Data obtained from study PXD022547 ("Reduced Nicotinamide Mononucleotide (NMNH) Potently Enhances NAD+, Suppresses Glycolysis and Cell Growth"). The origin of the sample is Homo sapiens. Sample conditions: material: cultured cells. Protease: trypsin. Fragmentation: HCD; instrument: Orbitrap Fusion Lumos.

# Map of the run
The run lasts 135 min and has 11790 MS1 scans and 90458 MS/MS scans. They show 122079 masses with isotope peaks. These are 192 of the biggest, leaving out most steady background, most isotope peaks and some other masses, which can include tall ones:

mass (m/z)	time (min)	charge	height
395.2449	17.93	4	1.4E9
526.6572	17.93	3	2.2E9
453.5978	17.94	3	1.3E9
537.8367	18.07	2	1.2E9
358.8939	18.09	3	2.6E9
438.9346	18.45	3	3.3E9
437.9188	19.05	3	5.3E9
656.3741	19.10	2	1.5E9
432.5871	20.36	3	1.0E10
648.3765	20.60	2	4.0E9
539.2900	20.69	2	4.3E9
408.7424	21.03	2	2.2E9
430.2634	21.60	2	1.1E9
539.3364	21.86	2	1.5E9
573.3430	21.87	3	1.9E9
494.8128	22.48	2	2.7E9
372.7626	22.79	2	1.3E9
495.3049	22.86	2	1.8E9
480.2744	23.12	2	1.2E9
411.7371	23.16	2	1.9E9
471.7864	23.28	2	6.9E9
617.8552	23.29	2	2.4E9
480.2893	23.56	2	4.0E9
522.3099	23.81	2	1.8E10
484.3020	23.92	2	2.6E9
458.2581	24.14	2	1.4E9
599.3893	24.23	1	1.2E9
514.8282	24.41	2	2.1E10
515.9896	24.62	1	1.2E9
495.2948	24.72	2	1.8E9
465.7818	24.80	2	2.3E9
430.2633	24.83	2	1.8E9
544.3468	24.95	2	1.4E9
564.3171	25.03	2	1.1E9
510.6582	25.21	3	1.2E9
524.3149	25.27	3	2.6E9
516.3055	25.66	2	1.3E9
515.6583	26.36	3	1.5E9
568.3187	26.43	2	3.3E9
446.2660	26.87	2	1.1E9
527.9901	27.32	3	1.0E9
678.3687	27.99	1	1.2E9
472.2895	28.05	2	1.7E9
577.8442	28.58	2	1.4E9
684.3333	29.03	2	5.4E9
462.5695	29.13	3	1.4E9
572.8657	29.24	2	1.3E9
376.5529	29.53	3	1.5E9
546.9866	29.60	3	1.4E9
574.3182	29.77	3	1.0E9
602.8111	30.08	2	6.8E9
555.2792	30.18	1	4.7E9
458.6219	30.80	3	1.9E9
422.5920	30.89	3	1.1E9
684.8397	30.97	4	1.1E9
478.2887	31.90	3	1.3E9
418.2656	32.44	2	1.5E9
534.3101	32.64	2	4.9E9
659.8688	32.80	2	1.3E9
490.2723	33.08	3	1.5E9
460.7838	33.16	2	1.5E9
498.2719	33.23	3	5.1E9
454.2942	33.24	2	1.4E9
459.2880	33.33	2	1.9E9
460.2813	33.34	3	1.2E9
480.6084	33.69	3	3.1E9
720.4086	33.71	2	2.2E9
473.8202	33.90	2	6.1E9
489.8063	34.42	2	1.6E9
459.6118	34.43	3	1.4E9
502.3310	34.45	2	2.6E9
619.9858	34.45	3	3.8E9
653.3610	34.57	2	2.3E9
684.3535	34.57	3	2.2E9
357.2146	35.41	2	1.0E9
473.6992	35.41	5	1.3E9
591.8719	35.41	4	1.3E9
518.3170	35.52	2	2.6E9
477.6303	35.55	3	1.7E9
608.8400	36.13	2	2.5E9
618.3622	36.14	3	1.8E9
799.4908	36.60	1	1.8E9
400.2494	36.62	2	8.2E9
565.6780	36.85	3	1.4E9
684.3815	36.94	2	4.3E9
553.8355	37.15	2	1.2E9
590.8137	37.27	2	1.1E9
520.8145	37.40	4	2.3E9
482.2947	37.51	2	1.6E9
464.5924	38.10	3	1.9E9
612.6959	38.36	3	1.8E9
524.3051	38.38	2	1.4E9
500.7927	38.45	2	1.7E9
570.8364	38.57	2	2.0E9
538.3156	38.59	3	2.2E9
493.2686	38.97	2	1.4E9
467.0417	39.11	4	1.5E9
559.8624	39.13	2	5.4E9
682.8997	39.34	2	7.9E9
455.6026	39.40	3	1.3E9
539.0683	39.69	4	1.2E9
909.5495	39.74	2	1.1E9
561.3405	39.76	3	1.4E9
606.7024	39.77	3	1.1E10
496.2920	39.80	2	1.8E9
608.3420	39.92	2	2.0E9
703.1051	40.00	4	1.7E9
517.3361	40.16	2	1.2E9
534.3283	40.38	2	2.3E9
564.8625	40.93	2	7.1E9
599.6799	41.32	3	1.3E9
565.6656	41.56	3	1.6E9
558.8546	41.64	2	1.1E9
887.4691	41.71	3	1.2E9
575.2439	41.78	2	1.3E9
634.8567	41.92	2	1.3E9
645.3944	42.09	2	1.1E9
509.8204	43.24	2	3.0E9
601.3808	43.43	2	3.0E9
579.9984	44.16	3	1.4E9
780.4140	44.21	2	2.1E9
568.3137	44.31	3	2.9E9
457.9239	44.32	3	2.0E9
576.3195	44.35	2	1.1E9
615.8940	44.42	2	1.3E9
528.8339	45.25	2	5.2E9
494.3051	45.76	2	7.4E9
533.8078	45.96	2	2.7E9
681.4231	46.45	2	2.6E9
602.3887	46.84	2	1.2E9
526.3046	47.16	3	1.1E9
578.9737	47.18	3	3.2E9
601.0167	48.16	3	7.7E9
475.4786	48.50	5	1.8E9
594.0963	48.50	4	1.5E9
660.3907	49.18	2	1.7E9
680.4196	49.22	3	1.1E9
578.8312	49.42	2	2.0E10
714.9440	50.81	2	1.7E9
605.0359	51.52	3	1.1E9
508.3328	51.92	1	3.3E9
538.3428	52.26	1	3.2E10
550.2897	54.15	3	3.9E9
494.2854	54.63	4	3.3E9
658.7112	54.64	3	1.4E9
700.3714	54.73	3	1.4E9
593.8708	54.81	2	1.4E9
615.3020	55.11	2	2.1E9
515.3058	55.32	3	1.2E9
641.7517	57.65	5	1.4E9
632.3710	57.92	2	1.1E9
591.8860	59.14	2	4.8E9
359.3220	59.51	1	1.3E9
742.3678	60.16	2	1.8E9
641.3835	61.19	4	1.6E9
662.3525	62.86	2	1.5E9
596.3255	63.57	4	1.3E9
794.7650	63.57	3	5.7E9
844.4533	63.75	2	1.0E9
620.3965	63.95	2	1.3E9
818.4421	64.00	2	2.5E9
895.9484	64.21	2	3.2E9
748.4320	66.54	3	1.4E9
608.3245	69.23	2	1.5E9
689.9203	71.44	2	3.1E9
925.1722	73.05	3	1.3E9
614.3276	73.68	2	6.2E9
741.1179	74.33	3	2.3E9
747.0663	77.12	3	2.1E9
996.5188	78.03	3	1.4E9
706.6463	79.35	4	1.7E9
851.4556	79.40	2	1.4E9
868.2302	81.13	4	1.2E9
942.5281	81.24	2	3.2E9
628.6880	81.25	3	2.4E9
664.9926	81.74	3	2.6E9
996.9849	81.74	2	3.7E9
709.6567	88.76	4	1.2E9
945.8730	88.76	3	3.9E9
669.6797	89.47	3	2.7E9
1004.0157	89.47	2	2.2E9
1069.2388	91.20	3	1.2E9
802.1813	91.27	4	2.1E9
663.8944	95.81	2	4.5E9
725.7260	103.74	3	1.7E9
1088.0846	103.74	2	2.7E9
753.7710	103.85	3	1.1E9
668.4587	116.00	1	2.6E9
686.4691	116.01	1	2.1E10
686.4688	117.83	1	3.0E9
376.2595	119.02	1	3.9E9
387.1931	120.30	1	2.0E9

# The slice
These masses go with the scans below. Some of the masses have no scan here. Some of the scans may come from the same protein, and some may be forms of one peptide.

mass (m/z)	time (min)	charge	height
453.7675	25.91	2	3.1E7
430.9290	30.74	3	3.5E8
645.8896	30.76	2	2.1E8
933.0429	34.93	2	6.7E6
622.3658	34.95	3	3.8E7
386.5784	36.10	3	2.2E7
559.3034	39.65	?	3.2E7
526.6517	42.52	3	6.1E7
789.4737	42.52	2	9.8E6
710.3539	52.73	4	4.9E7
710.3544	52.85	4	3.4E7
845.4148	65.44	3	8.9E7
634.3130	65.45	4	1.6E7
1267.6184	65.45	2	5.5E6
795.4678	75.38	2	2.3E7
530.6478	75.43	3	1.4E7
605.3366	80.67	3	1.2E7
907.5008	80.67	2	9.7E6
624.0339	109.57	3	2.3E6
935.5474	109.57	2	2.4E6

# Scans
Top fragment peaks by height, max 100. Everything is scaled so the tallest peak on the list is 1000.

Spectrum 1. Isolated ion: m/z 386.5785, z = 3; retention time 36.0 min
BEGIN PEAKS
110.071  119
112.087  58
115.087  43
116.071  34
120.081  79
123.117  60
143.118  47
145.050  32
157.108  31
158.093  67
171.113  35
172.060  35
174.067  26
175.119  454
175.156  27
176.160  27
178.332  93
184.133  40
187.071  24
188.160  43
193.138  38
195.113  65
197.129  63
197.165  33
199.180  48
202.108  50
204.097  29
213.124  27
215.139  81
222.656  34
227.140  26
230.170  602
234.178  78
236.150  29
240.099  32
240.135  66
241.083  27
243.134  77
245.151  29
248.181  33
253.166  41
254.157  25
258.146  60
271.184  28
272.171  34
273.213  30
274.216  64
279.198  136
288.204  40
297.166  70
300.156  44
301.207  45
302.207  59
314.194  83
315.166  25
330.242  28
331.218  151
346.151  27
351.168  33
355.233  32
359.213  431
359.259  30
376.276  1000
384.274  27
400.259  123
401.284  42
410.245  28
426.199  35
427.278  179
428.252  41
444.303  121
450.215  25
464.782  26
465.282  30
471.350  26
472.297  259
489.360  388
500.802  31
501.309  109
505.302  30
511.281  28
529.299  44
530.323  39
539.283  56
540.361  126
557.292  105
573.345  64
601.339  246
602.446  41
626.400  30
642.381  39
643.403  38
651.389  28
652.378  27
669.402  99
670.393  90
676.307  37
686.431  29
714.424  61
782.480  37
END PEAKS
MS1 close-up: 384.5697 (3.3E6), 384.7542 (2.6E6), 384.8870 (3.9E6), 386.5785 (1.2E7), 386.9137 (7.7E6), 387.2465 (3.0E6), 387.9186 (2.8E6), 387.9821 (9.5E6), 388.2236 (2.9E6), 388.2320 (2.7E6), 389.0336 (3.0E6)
Peaks accounted for:
y1+: 175.119
y2+: 331.218
y3+: 444.303
y3++: 222.656
y4++: 279.198
y5+: 686.431
y6++: 400.259
b1+: 359.213
b2+: 472.297
b3+: 601.339
b4+: 714.424
y1-H2O+: 157.108
y1-NH3+: 158.093
y2-NH3+: 314.194
y3-NH3+: 427.278
y4-NH3+: 540.361
y5-NH3+: 669.402
y6-NH3+: 782.480
a3+: 573.345
imm. R-NH3: 112.087
intact tag: 230.170
Top hit: (tmt)-EIELLRR
How sure: strong, 95%
Source protein: Helicase SRCAP (SRCAP, Q6ZRS2)

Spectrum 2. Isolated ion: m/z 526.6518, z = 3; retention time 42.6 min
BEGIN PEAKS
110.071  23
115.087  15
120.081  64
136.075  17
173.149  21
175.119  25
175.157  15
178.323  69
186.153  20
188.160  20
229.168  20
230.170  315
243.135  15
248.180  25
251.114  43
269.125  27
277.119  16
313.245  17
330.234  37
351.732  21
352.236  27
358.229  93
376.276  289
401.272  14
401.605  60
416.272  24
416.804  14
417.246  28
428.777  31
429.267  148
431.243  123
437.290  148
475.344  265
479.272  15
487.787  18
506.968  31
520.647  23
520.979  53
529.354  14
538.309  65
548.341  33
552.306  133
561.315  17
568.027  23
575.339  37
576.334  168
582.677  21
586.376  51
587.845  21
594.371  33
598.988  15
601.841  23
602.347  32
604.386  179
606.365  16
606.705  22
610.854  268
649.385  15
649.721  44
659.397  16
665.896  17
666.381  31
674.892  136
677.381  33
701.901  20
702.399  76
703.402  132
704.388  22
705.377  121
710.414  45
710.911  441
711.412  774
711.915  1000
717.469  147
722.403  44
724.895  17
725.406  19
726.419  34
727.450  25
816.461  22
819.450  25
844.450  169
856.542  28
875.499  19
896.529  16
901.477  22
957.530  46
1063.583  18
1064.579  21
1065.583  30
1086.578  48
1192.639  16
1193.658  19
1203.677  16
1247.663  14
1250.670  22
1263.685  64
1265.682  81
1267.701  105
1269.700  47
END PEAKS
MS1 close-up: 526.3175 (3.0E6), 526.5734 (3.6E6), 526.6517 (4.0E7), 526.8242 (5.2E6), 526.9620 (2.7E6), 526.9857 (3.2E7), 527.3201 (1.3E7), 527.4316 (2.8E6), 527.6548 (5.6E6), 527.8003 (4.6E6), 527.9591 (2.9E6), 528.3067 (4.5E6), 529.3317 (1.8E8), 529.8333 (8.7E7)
Peaks accounted for:
y1+: 376.276
y2+: 475.344
y3+: 604.386
y4+: 717.469
y5++: 437.290
b1+: 358.229
b2+: 429.267
b3+: 576.334
b4+: 705.377
b5++: 431.243
b6++: 487.787
b7++: 552.306
b8++: 601.841
y3-H2O+: 586.376
y5-NH3+: 856.542
y5-NH3++: 428.777
y8-NH3++: 602.347
b5-NH3+: 844.450
b6-NH3+: 957.530
b6-NH3++: 479.272
b7-NH3+: 1086.578
a1+: 330.234
a2+: 401.272
a3+: 548.341
a4+: 677.381
precursor-H2O+++: 520.647
precursor-NH3+++: 520.979
imm. F: 120.081
intact tag: 230.170
Top hit: (tmt)-QAFERLEVK(tmt)
How sure: very strong, 99%
Source protein: Threonine--tRNA ligase 1, cytoplasmic (TARS1, P26639)

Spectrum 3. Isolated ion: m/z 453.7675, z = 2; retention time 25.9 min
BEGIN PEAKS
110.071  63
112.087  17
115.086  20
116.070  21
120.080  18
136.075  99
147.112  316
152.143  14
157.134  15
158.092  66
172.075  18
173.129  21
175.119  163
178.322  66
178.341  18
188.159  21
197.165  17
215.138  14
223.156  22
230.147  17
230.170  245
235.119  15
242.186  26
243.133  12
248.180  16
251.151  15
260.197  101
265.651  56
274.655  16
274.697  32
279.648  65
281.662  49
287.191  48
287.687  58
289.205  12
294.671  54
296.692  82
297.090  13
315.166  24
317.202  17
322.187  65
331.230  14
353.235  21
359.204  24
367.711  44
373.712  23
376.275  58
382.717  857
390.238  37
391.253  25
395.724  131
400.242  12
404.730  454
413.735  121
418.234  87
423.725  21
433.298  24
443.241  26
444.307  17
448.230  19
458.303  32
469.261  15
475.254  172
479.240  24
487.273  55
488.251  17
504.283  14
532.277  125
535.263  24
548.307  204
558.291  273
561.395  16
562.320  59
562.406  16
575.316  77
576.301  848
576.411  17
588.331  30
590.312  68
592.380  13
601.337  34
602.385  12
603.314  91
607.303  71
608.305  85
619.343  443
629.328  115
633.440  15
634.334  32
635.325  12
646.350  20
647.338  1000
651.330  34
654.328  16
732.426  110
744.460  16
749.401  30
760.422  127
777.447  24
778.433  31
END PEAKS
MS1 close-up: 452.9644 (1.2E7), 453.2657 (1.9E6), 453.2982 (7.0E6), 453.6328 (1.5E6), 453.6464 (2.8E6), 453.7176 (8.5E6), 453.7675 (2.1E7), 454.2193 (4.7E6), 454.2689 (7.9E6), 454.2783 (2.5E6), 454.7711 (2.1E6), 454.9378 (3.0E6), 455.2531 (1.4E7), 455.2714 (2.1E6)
Peaks accounted for: no ion series assigned
Top hit: no reliable match

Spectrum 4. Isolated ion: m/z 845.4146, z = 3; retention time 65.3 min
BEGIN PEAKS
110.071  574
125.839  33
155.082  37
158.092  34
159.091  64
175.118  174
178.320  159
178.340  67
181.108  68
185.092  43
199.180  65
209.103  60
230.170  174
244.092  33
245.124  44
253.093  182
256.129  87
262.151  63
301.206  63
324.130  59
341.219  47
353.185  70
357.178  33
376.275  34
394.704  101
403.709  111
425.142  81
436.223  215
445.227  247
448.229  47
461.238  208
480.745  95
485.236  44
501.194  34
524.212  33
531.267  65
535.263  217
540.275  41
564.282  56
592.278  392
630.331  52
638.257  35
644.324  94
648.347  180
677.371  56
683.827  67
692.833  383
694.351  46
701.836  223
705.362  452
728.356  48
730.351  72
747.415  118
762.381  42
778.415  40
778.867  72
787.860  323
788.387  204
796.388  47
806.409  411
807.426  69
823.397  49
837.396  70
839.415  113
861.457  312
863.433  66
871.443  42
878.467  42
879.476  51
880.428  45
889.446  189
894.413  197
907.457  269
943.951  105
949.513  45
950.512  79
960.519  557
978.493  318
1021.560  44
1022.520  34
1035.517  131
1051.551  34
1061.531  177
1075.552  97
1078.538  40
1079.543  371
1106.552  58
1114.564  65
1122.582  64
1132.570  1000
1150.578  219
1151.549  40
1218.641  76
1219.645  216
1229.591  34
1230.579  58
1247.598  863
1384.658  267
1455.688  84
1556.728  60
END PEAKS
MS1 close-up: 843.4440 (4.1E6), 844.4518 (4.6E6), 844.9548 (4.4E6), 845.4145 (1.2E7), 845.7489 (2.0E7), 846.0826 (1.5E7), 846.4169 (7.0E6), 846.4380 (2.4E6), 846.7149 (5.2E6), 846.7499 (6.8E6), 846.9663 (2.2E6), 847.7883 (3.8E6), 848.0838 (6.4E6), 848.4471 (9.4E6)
Peaks accounted for:
y1+: 175.118
y2+: 262.151
y3+: 448.229
y4+: 535.263
y5+: 648.347
y6+: 747.415
y7+: 861.457
y8+: 960.519
y9+: 1075.552
y10+: 1132.570
y11+: 1247.598
y12+: 1384.658
y12++: 692.833
y13+: 1455.688
y13++: 728.356
y14++: 778.867
b1+: 301.206
b2+: 461.238
b3+: 592.278
b4+: 705.362
b5+: 806.409
b6+: 907.457
b7+: 978.493
b8+: 1079.543
b9+: 1150.578
b10++: 644.324
b11++: 701.836
b12++: 730.351
b13++: 787.860
b14++: 837.396
b15++: 894.413
b16++: 943.951
y1-NH3+: 158.092
y2-NH3+: 245.124
y5-H2O+: 630.331
y10-H2O+: 1114.564
y11-H2O+: 1229.591
y11-NH3+: 1230.579
y12-H2O++: 683.827
b6-H2O+: 889.446
b8-H2O+: 1061.531
a3+: 564.282
a4+: 677.371
a5+: 778.415
a8+: 1051.551
a9+: 1122.582
precursor-H2O+++: 839.415
AH-CO internal: 181.108
AH internal: 209.103
HD internal: 253.093
AHD internal: 324.130
HDGD internal: 425.142
imm. H: 110.071
imm. W: 159.091
intact tag: 230.170
Top hit: (tmt)-AC(cam)MLTTATAHDGDVNVISWSR
How sure: very strong, 99%
Source protein: Glutamate-rich WD repeat-containing protein 1 (GRWD1, Q9BQ67)

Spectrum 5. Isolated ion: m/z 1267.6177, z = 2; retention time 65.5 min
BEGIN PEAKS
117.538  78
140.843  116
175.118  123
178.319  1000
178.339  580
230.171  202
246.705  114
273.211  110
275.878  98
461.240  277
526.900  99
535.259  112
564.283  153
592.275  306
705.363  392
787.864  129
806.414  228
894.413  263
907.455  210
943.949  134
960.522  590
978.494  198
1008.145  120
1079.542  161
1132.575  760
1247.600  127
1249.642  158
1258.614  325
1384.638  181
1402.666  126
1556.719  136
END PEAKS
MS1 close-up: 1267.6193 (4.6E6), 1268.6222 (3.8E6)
The same neutral mass as scan 4, in a different charge state and at about the same time. Recurring here: that scan's b15++, b16++, y1+, y4+, y8+, y10+, y11+ and y12+.
Peaks accounted for:
y1+: 175.118
y4+: 535.259
y8+: 960.522
y10+: 1132.575
y11+: 1247.600
y12+: 1384.638
y14+: 1556.719
b2+: 461.240
b3+: 592.275
b4+: 705.363
b5+: 806.414
b6+: 907.455
b7+: 978.494
b8+: 1079.542
b11+: 1402.666
b13++: 787.864
b15++: 894.413
b16++: 943.949
a1+: 273.211
a3+: 564.283
precursor-H2O++: 1258.614
intact tag: 230.171
Top hit: (tmt)-AC(cam)MLTTATAHDGDVNVISWSR
How sure: very strong, 99%
Source protein: Glutamate-rich WD repeat-containing protein 1 (GRWD1, Q9BQ67)

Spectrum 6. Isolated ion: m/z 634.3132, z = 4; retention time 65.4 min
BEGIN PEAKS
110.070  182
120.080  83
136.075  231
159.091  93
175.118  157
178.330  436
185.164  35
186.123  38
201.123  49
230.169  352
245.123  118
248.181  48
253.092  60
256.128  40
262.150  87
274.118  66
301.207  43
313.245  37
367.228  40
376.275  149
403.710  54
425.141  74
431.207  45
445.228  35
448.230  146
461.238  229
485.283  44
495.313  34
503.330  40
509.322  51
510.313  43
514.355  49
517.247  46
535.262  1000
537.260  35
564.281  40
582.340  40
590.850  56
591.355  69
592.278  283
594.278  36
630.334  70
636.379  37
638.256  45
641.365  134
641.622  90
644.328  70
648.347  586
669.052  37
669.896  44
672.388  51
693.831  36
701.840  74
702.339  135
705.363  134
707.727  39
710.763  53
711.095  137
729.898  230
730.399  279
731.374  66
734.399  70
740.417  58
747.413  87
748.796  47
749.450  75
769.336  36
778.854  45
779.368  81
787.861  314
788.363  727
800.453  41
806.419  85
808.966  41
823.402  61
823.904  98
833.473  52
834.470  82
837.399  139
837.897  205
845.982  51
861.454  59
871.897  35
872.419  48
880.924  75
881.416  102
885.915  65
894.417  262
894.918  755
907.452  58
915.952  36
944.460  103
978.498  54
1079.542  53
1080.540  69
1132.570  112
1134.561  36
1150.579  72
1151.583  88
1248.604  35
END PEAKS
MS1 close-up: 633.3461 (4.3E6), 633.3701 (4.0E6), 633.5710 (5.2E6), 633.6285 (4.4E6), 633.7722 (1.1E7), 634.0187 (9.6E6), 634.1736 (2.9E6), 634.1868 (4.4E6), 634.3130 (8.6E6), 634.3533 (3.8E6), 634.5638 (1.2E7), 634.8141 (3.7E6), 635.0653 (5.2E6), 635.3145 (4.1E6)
The same neutral mass as scan 4, at another charge and at about the same time. The peaks in common include scan 4's y1+, y2+, y3+, y4+, y5+, y6+, y7+ and y10+.
Peaks accounted for:
y1+: 175.118
y2+: 262.150
y3+: 448.230
y4+: 535.262
y5+: 648.347
y6+: 747.413
y7+: 861.454
y10+: 1132.570
b1+: 301.207
b2+: 461.238
b3+: 592.278
b4+: 705.363
b5+: 806.419
b6+: 907.452
b7+: 978.498
b8+: 1079.542
b9+: 1150.579
b10++: 644.328
b11++: 701.840
b13++: 787.861
b14++: 837.399
b15++: 894.417
y2-NH3+: 245.123
y3-NH3+: 431.207
y4-H2O+: 517.247
y5-H2O+: 630.334
y6-NH3+: 730.399
b13-H2O++: 778.854
b15-NH3++: 885.915
a3+: 564.281
IS internal: 201.123
HD internal: 253.092
SW internal: 274.118
HDGD internal: 425.141
imm. H: 110.070
imm. W: 159.091
intact tag: 230.169
b14++ M+1: 837.897
b8+ M+1: 1080.540
b9+ M+1: 1151.583
Top hit: (tmt)-AC(cam)MLTTATAHDGDVNVISWSR
How sure: very strong, 99%
Source protein: Glutamate-rich WD repeat-containing protein 1 (GRWD1, Q9BQ67)

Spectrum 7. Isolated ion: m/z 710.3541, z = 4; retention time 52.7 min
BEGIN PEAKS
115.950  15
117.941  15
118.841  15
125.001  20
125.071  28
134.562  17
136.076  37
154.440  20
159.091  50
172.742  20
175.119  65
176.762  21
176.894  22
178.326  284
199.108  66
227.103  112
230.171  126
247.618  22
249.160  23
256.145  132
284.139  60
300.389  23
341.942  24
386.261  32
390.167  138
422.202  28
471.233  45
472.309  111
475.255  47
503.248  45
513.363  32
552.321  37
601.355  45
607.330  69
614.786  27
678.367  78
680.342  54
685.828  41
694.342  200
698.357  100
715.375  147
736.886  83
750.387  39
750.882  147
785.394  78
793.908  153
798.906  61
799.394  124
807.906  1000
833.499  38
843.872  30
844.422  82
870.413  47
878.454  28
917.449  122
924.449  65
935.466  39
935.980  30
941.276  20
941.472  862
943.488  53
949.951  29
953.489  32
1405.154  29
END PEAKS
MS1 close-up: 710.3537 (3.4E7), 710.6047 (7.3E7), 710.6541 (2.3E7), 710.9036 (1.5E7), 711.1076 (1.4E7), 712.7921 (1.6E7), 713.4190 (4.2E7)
Peaks accounted for:
y1+: 175.119
y4+: 552.321
y5+: 715.375
y6+: 844.422
y7+: 941.472
y7++: 471.233
b2+: 472.309
b3+: 601.355
b7+: 917.449
b12++: 694.342
b13++: 750.882
b14++: 807.906
y3-NH3+: 422.202
y5-NH3+: 698.357
y7-NH3+: 924.449
b6-NH3+: 785.394
b12-NH3++: 685.828
b14-H2O++: 798.906
b14-NH3++: 799.394
PE-CO internal: 199.108
PE internal: 227.103
PW-CO internal: 256.145
PW internal: 284.139
PEY internal: 390.167
PEYI internal: 503.248
imm. Y: 136.076
imm. W: 159.091
intact tag: 230.171
Top hit: NK(tmt)EGSGDGGRAELNPWPEYIYTR
How sure: very strong, 99%
Source protein: Threonine--tRNA ligase 1, cytoplasmic (TARS1, P26639)

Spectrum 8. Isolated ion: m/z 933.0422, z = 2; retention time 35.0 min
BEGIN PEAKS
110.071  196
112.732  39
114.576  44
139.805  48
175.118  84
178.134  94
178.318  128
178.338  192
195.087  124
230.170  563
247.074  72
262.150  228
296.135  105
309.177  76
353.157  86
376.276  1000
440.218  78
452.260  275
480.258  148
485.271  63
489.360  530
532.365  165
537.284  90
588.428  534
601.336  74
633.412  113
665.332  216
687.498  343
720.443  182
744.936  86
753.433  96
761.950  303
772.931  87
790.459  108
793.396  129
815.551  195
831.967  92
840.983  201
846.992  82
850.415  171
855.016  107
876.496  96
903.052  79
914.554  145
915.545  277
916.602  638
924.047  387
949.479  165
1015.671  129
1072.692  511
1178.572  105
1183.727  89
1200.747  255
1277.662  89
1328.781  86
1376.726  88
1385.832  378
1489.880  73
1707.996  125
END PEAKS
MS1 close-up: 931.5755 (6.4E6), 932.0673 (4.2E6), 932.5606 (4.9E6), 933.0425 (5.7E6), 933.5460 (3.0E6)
Peaks accounted for:
y1+: 376.276
y2+: 489.360
y3+: 588.428
y4+: 687.498
y5+: 815.551
y6+: 916.602
y7+: 1015.671
y8+: 1072.692
y9+: 1200.747
y11+: 1385.832
y12++: 761.950
y13++: 790.459
y14++: 840.983
y15++: 876.496
b5+: 480.258
b6+: 537.284
b7+: 665.332
b8+: 793.396
b9+: 850.415
b10+: 949.479
b13+: 1277.662
b14+: 1376.726
y9-NH3+: 1183.727
y12-NH3++: 753.433
a5+: 452.260
precursor-H2O++: 924.047
GH internal: 195.087
TGH internal: 296.135
TGHG internal: 353.157
imm. H: 110.071
intact tag: 230.170
Top hit: IATGHGQQGVTQVVLK(tmt)
How sure: very strong, 99%
Source protein: Host cell factor 1 (HCFC1, P51610)

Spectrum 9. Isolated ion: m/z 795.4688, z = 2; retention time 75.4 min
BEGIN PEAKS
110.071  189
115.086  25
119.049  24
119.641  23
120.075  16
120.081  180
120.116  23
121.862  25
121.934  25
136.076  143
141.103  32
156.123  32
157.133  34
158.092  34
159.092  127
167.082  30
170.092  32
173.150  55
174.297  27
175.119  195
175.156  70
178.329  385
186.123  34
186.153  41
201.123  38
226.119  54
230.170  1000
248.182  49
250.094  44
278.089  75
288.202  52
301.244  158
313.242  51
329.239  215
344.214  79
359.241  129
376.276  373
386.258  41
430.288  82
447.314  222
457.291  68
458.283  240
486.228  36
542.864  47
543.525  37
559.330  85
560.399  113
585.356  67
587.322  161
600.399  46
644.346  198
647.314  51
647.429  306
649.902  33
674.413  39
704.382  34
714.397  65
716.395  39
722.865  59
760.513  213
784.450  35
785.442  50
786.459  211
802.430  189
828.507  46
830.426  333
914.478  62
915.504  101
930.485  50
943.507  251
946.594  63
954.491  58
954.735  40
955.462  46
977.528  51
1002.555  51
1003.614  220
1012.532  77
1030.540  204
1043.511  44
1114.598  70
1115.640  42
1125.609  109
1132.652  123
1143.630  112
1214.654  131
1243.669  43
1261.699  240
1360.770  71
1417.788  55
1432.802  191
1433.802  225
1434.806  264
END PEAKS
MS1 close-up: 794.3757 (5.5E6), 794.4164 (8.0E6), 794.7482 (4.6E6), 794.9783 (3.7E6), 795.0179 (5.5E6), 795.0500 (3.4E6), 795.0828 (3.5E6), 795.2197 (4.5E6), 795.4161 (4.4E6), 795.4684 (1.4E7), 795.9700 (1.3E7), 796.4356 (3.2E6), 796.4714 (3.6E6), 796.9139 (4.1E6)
Peaks accounted for:
y1+: 376.276
y2+: 447.314
y3+: 560.399
y4+: 647.429
y5+: 760.513
y6+: 946.594
y7+: 1003.614
y8+: 1132.652
y9+: 1261.699
b1+: 329.239
b2+: 458.283
b3+: 587.322
b4+: 644.346
b5+: 830.426
b6+: 943.507
b7+: 1030.540
b8+: 1143.630
b9+: 1214.654
y8-NH3+: 1115.640
b7-H2O+: 1012.532
b8-H2O+: 1125.609
a1+: 301.244
a2+: 430.288
a3+: 559.330
a5+: 802.430
precursor-H2O++: 786.459
LS internal: 201.123
imm. W: 159.092
intact tag: 230.170
Top hit: (tmt)-VEEGWLSLAK(tmt)
How sure: very strong, 99%
Source protein: Vacuolar ATPase assembly protein VMA22 (VMA22, Q96NT0)

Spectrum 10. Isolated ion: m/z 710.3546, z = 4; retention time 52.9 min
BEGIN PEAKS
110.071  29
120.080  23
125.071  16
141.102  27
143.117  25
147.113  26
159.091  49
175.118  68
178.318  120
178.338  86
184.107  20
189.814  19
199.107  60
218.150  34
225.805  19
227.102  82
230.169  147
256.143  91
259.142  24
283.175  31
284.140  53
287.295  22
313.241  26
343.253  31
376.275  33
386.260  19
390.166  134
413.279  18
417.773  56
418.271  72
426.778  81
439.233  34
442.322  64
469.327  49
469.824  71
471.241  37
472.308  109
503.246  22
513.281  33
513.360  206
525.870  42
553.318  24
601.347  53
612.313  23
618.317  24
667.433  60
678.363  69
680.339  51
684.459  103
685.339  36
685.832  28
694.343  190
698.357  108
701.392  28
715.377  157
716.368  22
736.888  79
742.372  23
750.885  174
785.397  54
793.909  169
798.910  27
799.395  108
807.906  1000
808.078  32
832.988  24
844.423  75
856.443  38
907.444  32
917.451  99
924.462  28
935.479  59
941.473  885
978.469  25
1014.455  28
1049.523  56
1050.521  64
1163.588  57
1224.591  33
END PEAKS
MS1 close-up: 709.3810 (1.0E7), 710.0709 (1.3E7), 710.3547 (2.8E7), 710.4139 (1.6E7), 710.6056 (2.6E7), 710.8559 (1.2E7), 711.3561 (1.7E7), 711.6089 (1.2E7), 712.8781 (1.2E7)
The same precursor as scan 7 and at about the same time. Shared peaks include scan 7's b12++, b13++, b14++, y1+, y5+, y6+, y7+ and y7++.
Peaks accounted for:
y1+: 175.118
y3+: 439.233
y5+: 715.377
y6+: 844.423
y7+: 941.473
y7++: 471.241
y9+: 1224.591
b2+: 472.308
b3+: 601.347
b7+: 917.451
b12++: 694.343
b13++: 750.885
b14++: 807.906
b15++: 856.443
y2-NH3+: 259.142
y5-NH3+: 698.357
b6-NH3+: 785.397
b12-H2O++: 685.339
b12-NH3++: 685.832
b13-NH3++: 742.372
b14-H2O++: 798.910
b14-NH3++: 799.395
PE-CO internal: 199.107
PE internal: 227.102
PW-CO internal: 256.143
PW internal: 284.140
PEY internal: 390.166
imm. W: 159.091
intact tag: 230.169
Top hit: NK(tmt)EGSGDGGRAELNPWPEYIYTR
How sure: very strong, 99%
Source protein: Threonine--tRNA ligase 1, cytoplasmic (TARS1, P26639)

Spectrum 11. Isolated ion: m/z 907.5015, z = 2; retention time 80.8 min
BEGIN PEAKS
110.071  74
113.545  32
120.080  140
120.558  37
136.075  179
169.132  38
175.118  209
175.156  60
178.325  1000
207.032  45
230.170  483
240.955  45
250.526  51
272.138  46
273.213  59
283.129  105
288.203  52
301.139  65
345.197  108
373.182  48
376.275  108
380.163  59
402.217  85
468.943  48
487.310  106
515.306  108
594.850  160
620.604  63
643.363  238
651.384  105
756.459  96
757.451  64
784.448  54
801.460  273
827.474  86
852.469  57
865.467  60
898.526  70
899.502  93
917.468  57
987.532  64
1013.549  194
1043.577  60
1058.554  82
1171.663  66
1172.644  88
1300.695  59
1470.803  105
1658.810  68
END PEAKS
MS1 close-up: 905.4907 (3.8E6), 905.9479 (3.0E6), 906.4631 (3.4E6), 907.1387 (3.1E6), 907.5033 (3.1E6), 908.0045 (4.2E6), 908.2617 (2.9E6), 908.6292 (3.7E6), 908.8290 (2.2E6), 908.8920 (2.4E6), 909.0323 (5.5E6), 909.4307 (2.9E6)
Peaks accounted for:
y1+: 175.118
y7+: 801.460
y9+: 987.532
y10+: 1058.554
y11+: 1171.663
b1+: 345.197
b2+: 402.217
b3+: 515.306
b4+: 643.363
b5+: 756.459
b6+: 827.474
b7+: 898.526
b8+: 1013.549
y2-NH3+: 272.138
a3+: 487.310
intact tag: 230.170
Top hit: (tmt)-DGLQLAADIASLQNR
How sure: very strong, 99%
Source protein: Vacuolar ATPase assembly protein VMA22 (VMA22, Q96NT0)

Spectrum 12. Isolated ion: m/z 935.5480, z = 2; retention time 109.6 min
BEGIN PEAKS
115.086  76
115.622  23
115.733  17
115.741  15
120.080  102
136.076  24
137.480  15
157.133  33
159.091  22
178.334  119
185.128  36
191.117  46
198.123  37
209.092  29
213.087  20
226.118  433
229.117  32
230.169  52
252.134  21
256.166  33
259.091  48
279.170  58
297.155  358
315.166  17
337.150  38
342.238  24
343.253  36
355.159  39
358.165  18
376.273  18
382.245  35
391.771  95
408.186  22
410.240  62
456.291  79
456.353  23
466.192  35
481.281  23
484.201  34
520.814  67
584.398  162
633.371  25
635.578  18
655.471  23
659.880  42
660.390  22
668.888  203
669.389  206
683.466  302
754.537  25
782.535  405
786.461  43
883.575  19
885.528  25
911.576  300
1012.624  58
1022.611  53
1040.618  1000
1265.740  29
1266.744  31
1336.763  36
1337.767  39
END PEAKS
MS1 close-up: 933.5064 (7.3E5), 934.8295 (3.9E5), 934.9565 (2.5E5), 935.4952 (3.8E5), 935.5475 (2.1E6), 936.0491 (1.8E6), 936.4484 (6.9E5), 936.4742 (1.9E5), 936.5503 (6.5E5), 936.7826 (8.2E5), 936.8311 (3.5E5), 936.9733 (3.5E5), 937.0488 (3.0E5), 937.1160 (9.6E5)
Peaks accounted for:
y2+: 279.170
b1+: 343.253
b3+: 584.398
b4+: 683.466
b5+: 782.535
b6+: 911.576
b7+: 1040.618
b9+: 1265.740
b10+: 1336.763
b7-H2O+: 1022.611
a4+: 655.471
a5+: 754.537
a7+: 1012.624
AL-CO internal: 157.133
AL internal: 185.128
PQ-CO internal: 198.123
PQ internal: 226.118
VE internal: 229.117
ALA internal: 256.166
EE internal: 259.091
PQA internal: 297.155
EPQ-H2O internal: 337.150
EPQ internal: 355.159
PQAL internal: 410.240
EEPQ internal: 484.201
imm. F: 120.080
intact tag: 230.169
b9+ M+1: 1266.744
b10+ M+1: 1337.767
Top hit: (tmt)-LLQVVEEPQALAAFL
How sure: very strong, 99%
Source protein: Glutamate-rich WD repeat-containing protein 1 (GRWD1, Q9BQ67)

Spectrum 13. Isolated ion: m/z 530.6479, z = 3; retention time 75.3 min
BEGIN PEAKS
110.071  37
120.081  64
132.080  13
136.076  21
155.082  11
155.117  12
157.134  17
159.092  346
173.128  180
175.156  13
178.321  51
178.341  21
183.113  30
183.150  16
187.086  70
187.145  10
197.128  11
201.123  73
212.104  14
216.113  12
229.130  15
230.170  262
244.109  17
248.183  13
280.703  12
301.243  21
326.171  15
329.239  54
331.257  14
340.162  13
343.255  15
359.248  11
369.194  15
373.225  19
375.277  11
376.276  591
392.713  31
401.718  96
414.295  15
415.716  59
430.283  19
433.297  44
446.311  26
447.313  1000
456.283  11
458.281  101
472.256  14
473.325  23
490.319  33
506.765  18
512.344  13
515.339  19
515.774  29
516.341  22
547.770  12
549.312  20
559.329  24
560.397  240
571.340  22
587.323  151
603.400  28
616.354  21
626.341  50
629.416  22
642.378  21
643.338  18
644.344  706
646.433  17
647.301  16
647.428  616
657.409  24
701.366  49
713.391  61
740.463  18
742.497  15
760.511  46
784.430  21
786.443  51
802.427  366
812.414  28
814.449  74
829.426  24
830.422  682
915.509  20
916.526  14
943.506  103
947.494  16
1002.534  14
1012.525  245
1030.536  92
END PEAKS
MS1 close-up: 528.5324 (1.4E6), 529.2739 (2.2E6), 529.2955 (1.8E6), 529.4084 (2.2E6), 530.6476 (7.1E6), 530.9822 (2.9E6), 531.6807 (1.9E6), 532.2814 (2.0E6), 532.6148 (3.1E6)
The same neutral mass as scan 9, in a different charge state and at about the same time. The peaks in common include that scan's b5+, b6+, b7+, y1+, y2+, y3+, y4+ and y5+.
Peaks accounted for:
y1+: 376.276
y2+: 447.313
y3+: 560.397
y3++: 280.703
y4+: 647.428
y5+: 760.511
b1+: 329.239
b2+: 458.281
b3+: 587.323
b4+: 644.344
b5+: 830.422
b6+: 943.506
b7+: 1030.536
y1-NH3+: 359.248
y4-H2O+: 629.416
y5-H2O+: 742.497
b5-H2O+: 812.414
b7-H2O+: 1012.525
a1+: 301.243
a2+: 430.283
a3+: 559.329
a4+: 616.354
a5+: 802.427
a6+: 915.509
LS-CO internal: 173.128
LS-H2O internal: 183.113
LS internal: 201.123
GW-CO internal: 216.113
GW internal: 244.109
imm. W: 159.092
intact tag: 230.170
Top hit: (tmt)-VEEGWLSLAK(tmt)
How sure: very strong, 99%
Source protein: Vacuolar ATPase assembly protein VMA22 (VMA22, Q96NT0)

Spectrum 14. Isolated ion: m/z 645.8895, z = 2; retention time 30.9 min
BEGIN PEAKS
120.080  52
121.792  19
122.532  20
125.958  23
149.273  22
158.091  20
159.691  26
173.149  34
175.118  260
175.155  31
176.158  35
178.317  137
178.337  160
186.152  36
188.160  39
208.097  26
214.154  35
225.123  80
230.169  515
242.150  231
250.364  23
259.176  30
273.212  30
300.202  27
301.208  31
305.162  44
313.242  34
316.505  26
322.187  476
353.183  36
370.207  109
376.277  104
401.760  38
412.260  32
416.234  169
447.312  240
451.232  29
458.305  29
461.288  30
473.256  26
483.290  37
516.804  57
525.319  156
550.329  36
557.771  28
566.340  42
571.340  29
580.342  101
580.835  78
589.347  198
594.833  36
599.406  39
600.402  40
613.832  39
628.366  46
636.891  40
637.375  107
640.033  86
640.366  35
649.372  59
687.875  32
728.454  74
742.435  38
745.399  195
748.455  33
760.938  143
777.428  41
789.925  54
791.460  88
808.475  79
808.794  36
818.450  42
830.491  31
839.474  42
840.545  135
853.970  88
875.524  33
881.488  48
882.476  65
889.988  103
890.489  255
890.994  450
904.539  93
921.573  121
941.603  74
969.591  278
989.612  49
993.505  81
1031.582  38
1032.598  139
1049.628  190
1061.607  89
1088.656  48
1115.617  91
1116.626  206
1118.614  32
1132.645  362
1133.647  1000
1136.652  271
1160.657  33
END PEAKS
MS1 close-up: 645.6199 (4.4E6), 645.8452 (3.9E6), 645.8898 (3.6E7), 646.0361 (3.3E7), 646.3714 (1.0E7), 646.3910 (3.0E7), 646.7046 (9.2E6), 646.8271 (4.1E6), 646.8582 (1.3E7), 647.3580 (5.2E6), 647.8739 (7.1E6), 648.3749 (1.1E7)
Peaks accounted for:
y1+: 175.118
y2+: 322.187
y3+: 451.232
y5+: 921.573
y5++: 461.288
y6+: 1049.628
y6++: 525.319
y7++: 589.347
b2+: 242.150
b3+: 370.207
b4+: 483.290
b5+: 840.545
b6+: 969.591
y1-NH3+: 158.091
y2-NH3+: 305.162
y4-NH3+: 791.460
y5-NH3+: 904.539
y6-NH3+: 1032.598
y6-NH3++: 516.804
y7-NH3+: 1160.657
y7-H2O++: 580.342
y7-NH3++: 580.835
b2-NH3+: 225.123
b3-NH3+: 353.183
b5-NH3++: 412.260
a2+: 214.154
a6+: 941.603
precursor-NH3++: 637.375
QLK(tmt) internal: 599.406
QLK(tmt)E internal: 728.454
imm. F: 120.080
intact tag: 230.169
Top hit: LQQLK(tmt)EFR
How sure: very strong, 99%
Source protein: Threonine--tRNA ligase 1, cytoplasmic (TARS1, P26639)

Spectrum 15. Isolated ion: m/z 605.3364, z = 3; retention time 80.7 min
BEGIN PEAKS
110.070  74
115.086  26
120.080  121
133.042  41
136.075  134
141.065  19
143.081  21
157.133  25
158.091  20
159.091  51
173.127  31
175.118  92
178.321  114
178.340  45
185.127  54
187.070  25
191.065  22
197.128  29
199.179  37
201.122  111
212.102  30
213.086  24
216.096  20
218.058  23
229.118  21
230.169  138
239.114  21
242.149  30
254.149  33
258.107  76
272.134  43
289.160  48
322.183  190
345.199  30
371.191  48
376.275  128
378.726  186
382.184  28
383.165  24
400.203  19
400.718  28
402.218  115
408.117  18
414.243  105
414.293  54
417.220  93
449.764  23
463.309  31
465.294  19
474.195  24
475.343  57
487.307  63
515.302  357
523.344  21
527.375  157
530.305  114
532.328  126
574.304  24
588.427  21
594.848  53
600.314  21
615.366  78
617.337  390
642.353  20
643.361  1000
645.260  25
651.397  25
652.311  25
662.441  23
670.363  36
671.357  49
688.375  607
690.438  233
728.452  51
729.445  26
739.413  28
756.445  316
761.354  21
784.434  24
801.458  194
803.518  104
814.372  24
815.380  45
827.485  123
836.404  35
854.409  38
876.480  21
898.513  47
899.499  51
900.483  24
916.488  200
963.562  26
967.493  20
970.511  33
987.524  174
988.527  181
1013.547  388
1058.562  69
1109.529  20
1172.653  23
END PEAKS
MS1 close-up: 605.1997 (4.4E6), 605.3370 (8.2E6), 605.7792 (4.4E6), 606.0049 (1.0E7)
The same neutral mass as scan 11, at another charge and at about the same time. Shared peaks include that scan's b5+, b6+, b7+, b8+, y1+, y7+, y9+ and y10+.
Peaks accounted for:
y1+: 175.118
y2+: 289.160
y3+: 417.220
y4+: 530.305
y5+: 617.337
y6+: 688.375
y7+: 801.458
y8+: 916.488
y9+: 987.524
y10+: 1058.562
b1+: 345.199
b2+: 402.218
b3+: 515.302
b4+: 643.361
b5+: 756.445
b6+: 827.485
b7+: 898.513
b8+: 1013.547
y1-NH3+: 158.091
y2-NH3+: 272.134
y5-NH3+: 600.314
y6-H2O+: 670.363
y7-NH3+: 784.434
b5-NH3+: 739.413
a3+: 487.307
a4+: 615.366
a5+: 728.452
AA-CO internal: 115.086
AA internal: 143.081
LA-CO internal: 157.133
SL-CO internal: 173.127
LA internal: 185.127
AD internal: 187.070
SL internal: 201.122
DI internal: 229.118
LQ internal: 242.149
AAD internal: 258.107
LAAD internal: 371.191
intact tag: 230.169
y9+ M+1: 988.527
Top hit: (tmt)-DGLQLAADIASLQNR
How sure: very strong, 99%
Source protein: Vacuolar ATPase assembly protein VMA22 (VMA22, Q96NT0)

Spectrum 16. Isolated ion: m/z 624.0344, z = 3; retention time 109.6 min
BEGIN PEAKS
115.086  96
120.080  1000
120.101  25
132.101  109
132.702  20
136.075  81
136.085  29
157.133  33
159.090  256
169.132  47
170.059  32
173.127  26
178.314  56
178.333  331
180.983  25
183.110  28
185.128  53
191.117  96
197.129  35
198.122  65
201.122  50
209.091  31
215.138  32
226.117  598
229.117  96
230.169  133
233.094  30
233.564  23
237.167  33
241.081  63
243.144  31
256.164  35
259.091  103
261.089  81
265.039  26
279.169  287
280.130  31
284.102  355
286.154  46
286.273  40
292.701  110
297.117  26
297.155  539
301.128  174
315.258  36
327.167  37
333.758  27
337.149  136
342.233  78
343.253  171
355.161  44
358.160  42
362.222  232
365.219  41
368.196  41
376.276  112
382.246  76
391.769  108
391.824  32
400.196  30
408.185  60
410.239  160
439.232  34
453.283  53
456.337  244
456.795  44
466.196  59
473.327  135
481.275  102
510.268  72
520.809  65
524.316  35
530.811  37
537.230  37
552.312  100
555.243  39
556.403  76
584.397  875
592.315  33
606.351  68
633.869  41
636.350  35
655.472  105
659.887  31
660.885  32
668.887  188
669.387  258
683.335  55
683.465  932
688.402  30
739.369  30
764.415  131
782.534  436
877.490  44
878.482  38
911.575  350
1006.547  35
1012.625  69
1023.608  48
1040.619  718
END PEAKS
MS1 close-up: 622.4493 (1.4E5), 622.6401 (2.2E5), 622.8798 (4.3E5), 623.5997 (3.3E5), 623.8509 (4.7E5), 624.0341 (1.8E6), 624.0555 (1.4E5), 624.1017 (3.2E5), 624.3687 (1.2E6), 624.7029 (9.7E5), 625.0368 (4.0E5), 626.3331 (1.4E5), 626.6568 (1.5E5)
The same neutral mass as scan 12, in a different charge state and at about the same time. Recurring here: that scan's b1+, b3+, b4+, b5+, b6+, b7+ and y2+.
Peaks accounted for:
y1+: 132.101
y2+: 279.169
b1+: 343.253
b2+: 456.337
b3+: 584.397
b4+: 683.465
b5+: 782.534
b6+: 911.575
b7+: 1040.619
a1+: 315.258
a3+: 556.403
a4+: 655.472
a7+: 1012.625
AL-CO internal: 157.133
AL internal: 185.128
PQ-CO internal: 198.122
VE-CO internal: 201.122
PQ internal: 226.117
VE internal: 229.117
EE-H2O internal: 241.081
ALA internal: 256.164
EE internal: 259.091
PQA internal: 297.155
EPQ-H2O internal: 337.149
EPQ internal: 355.161
VEE internal: 358.160
PQAL internal: 410.239
PQALA internal: 481.275
PQALAA internal: 552.312
imm. F: 120.080
intact tag: 230.169
Top hit: (tmt)-LLQVVEEPQALAAFL
How sure: very strong, 99%
Source protein: Glutamate-rich WD repeat-containing protein 1 (GRWD1, Q9BQ67)

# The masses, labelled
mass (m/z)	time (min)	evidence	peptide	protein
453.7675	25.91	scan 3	unassigned	-
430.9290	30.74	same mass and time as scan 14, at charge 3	LQQLK(tmt)EFR	TARS1
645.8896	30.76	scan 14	LQQLK(tmt)EFR	TARS1
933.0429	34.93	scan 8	IATGHGQQGVTQVVLK(tmt)	HCFC1
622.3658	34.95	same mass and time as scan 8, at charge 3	IATGHGQQGVTQVVLK(tmt)	HCFC1
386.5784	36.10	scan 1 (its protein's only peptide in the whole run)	(tmt)-EIELLRR	SRCAP (rests on one peptide)
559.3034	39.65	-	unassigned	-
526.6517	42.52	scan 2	(tmt)-QAFERLEVK(tmt)	TARS1
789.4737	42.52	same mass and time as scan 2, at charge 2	(tmt)-QAFERLEVK(tmt)	TARS1
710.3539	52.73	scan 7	NK(tmt)EGSGDGGRAELNPWPEYIYTR	TARS1
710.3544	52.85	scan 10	NK(tmt)EGSGDGGRAELNPWPEYIYTR	TARS1
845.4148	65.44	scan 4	(tmt)-AC(cam)MLTTATAHDGDVNVISWSR	GRWD1
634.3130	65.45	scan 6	(tmt)-AC(cam)MLTTATAHDGDVNVISWSR	GRWD1
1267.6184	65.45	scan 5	(tmt)-AC(cam)MLTTATAHDGDVNVISWSR	GRWD1
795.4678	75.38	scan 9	(tmt)-VEEGWLSLAK(tmt)	VMA22
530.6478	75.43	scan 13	(tmt)-VEEGWLSLAK(tmt)	VMA22
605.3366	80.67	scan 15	(tmt)-DGLQLAADIASLQNR	VMA22
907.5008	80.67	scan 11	(tmt)-DGLQLAADIASLQNR	VMA22
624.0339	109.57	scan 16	(tmt)-LLQVVEEPQALAAFL	GRWD1
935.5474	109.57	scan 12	(tmt)-LLQVVEEPQALAAFL	GRWD1

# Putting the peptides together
- Scans 2, 7, 10 and 14: 3 peptides of Threonine--tRNA ligase 1, cytoplasmic (TARS1, P26639). These scans cover residues 35-57, 214-222 and 708-715 of its 723 residues.
- Scans 4, 5, 6, 12 and 16: 2 peptides of Glutamate-rich WD repeat-containing protein 1 (GRWD1, Q9BQ67). These scans cover residues 183-197 and 298-318 of its 446 residues.
- Scans 9, 11, 13 and 15: 2 peptides of Vacuolar ATPase assembly protein VMA22 (VMA22, Q96NT0). These scans cover residues 35-44 and 143-157 of its 180 residues.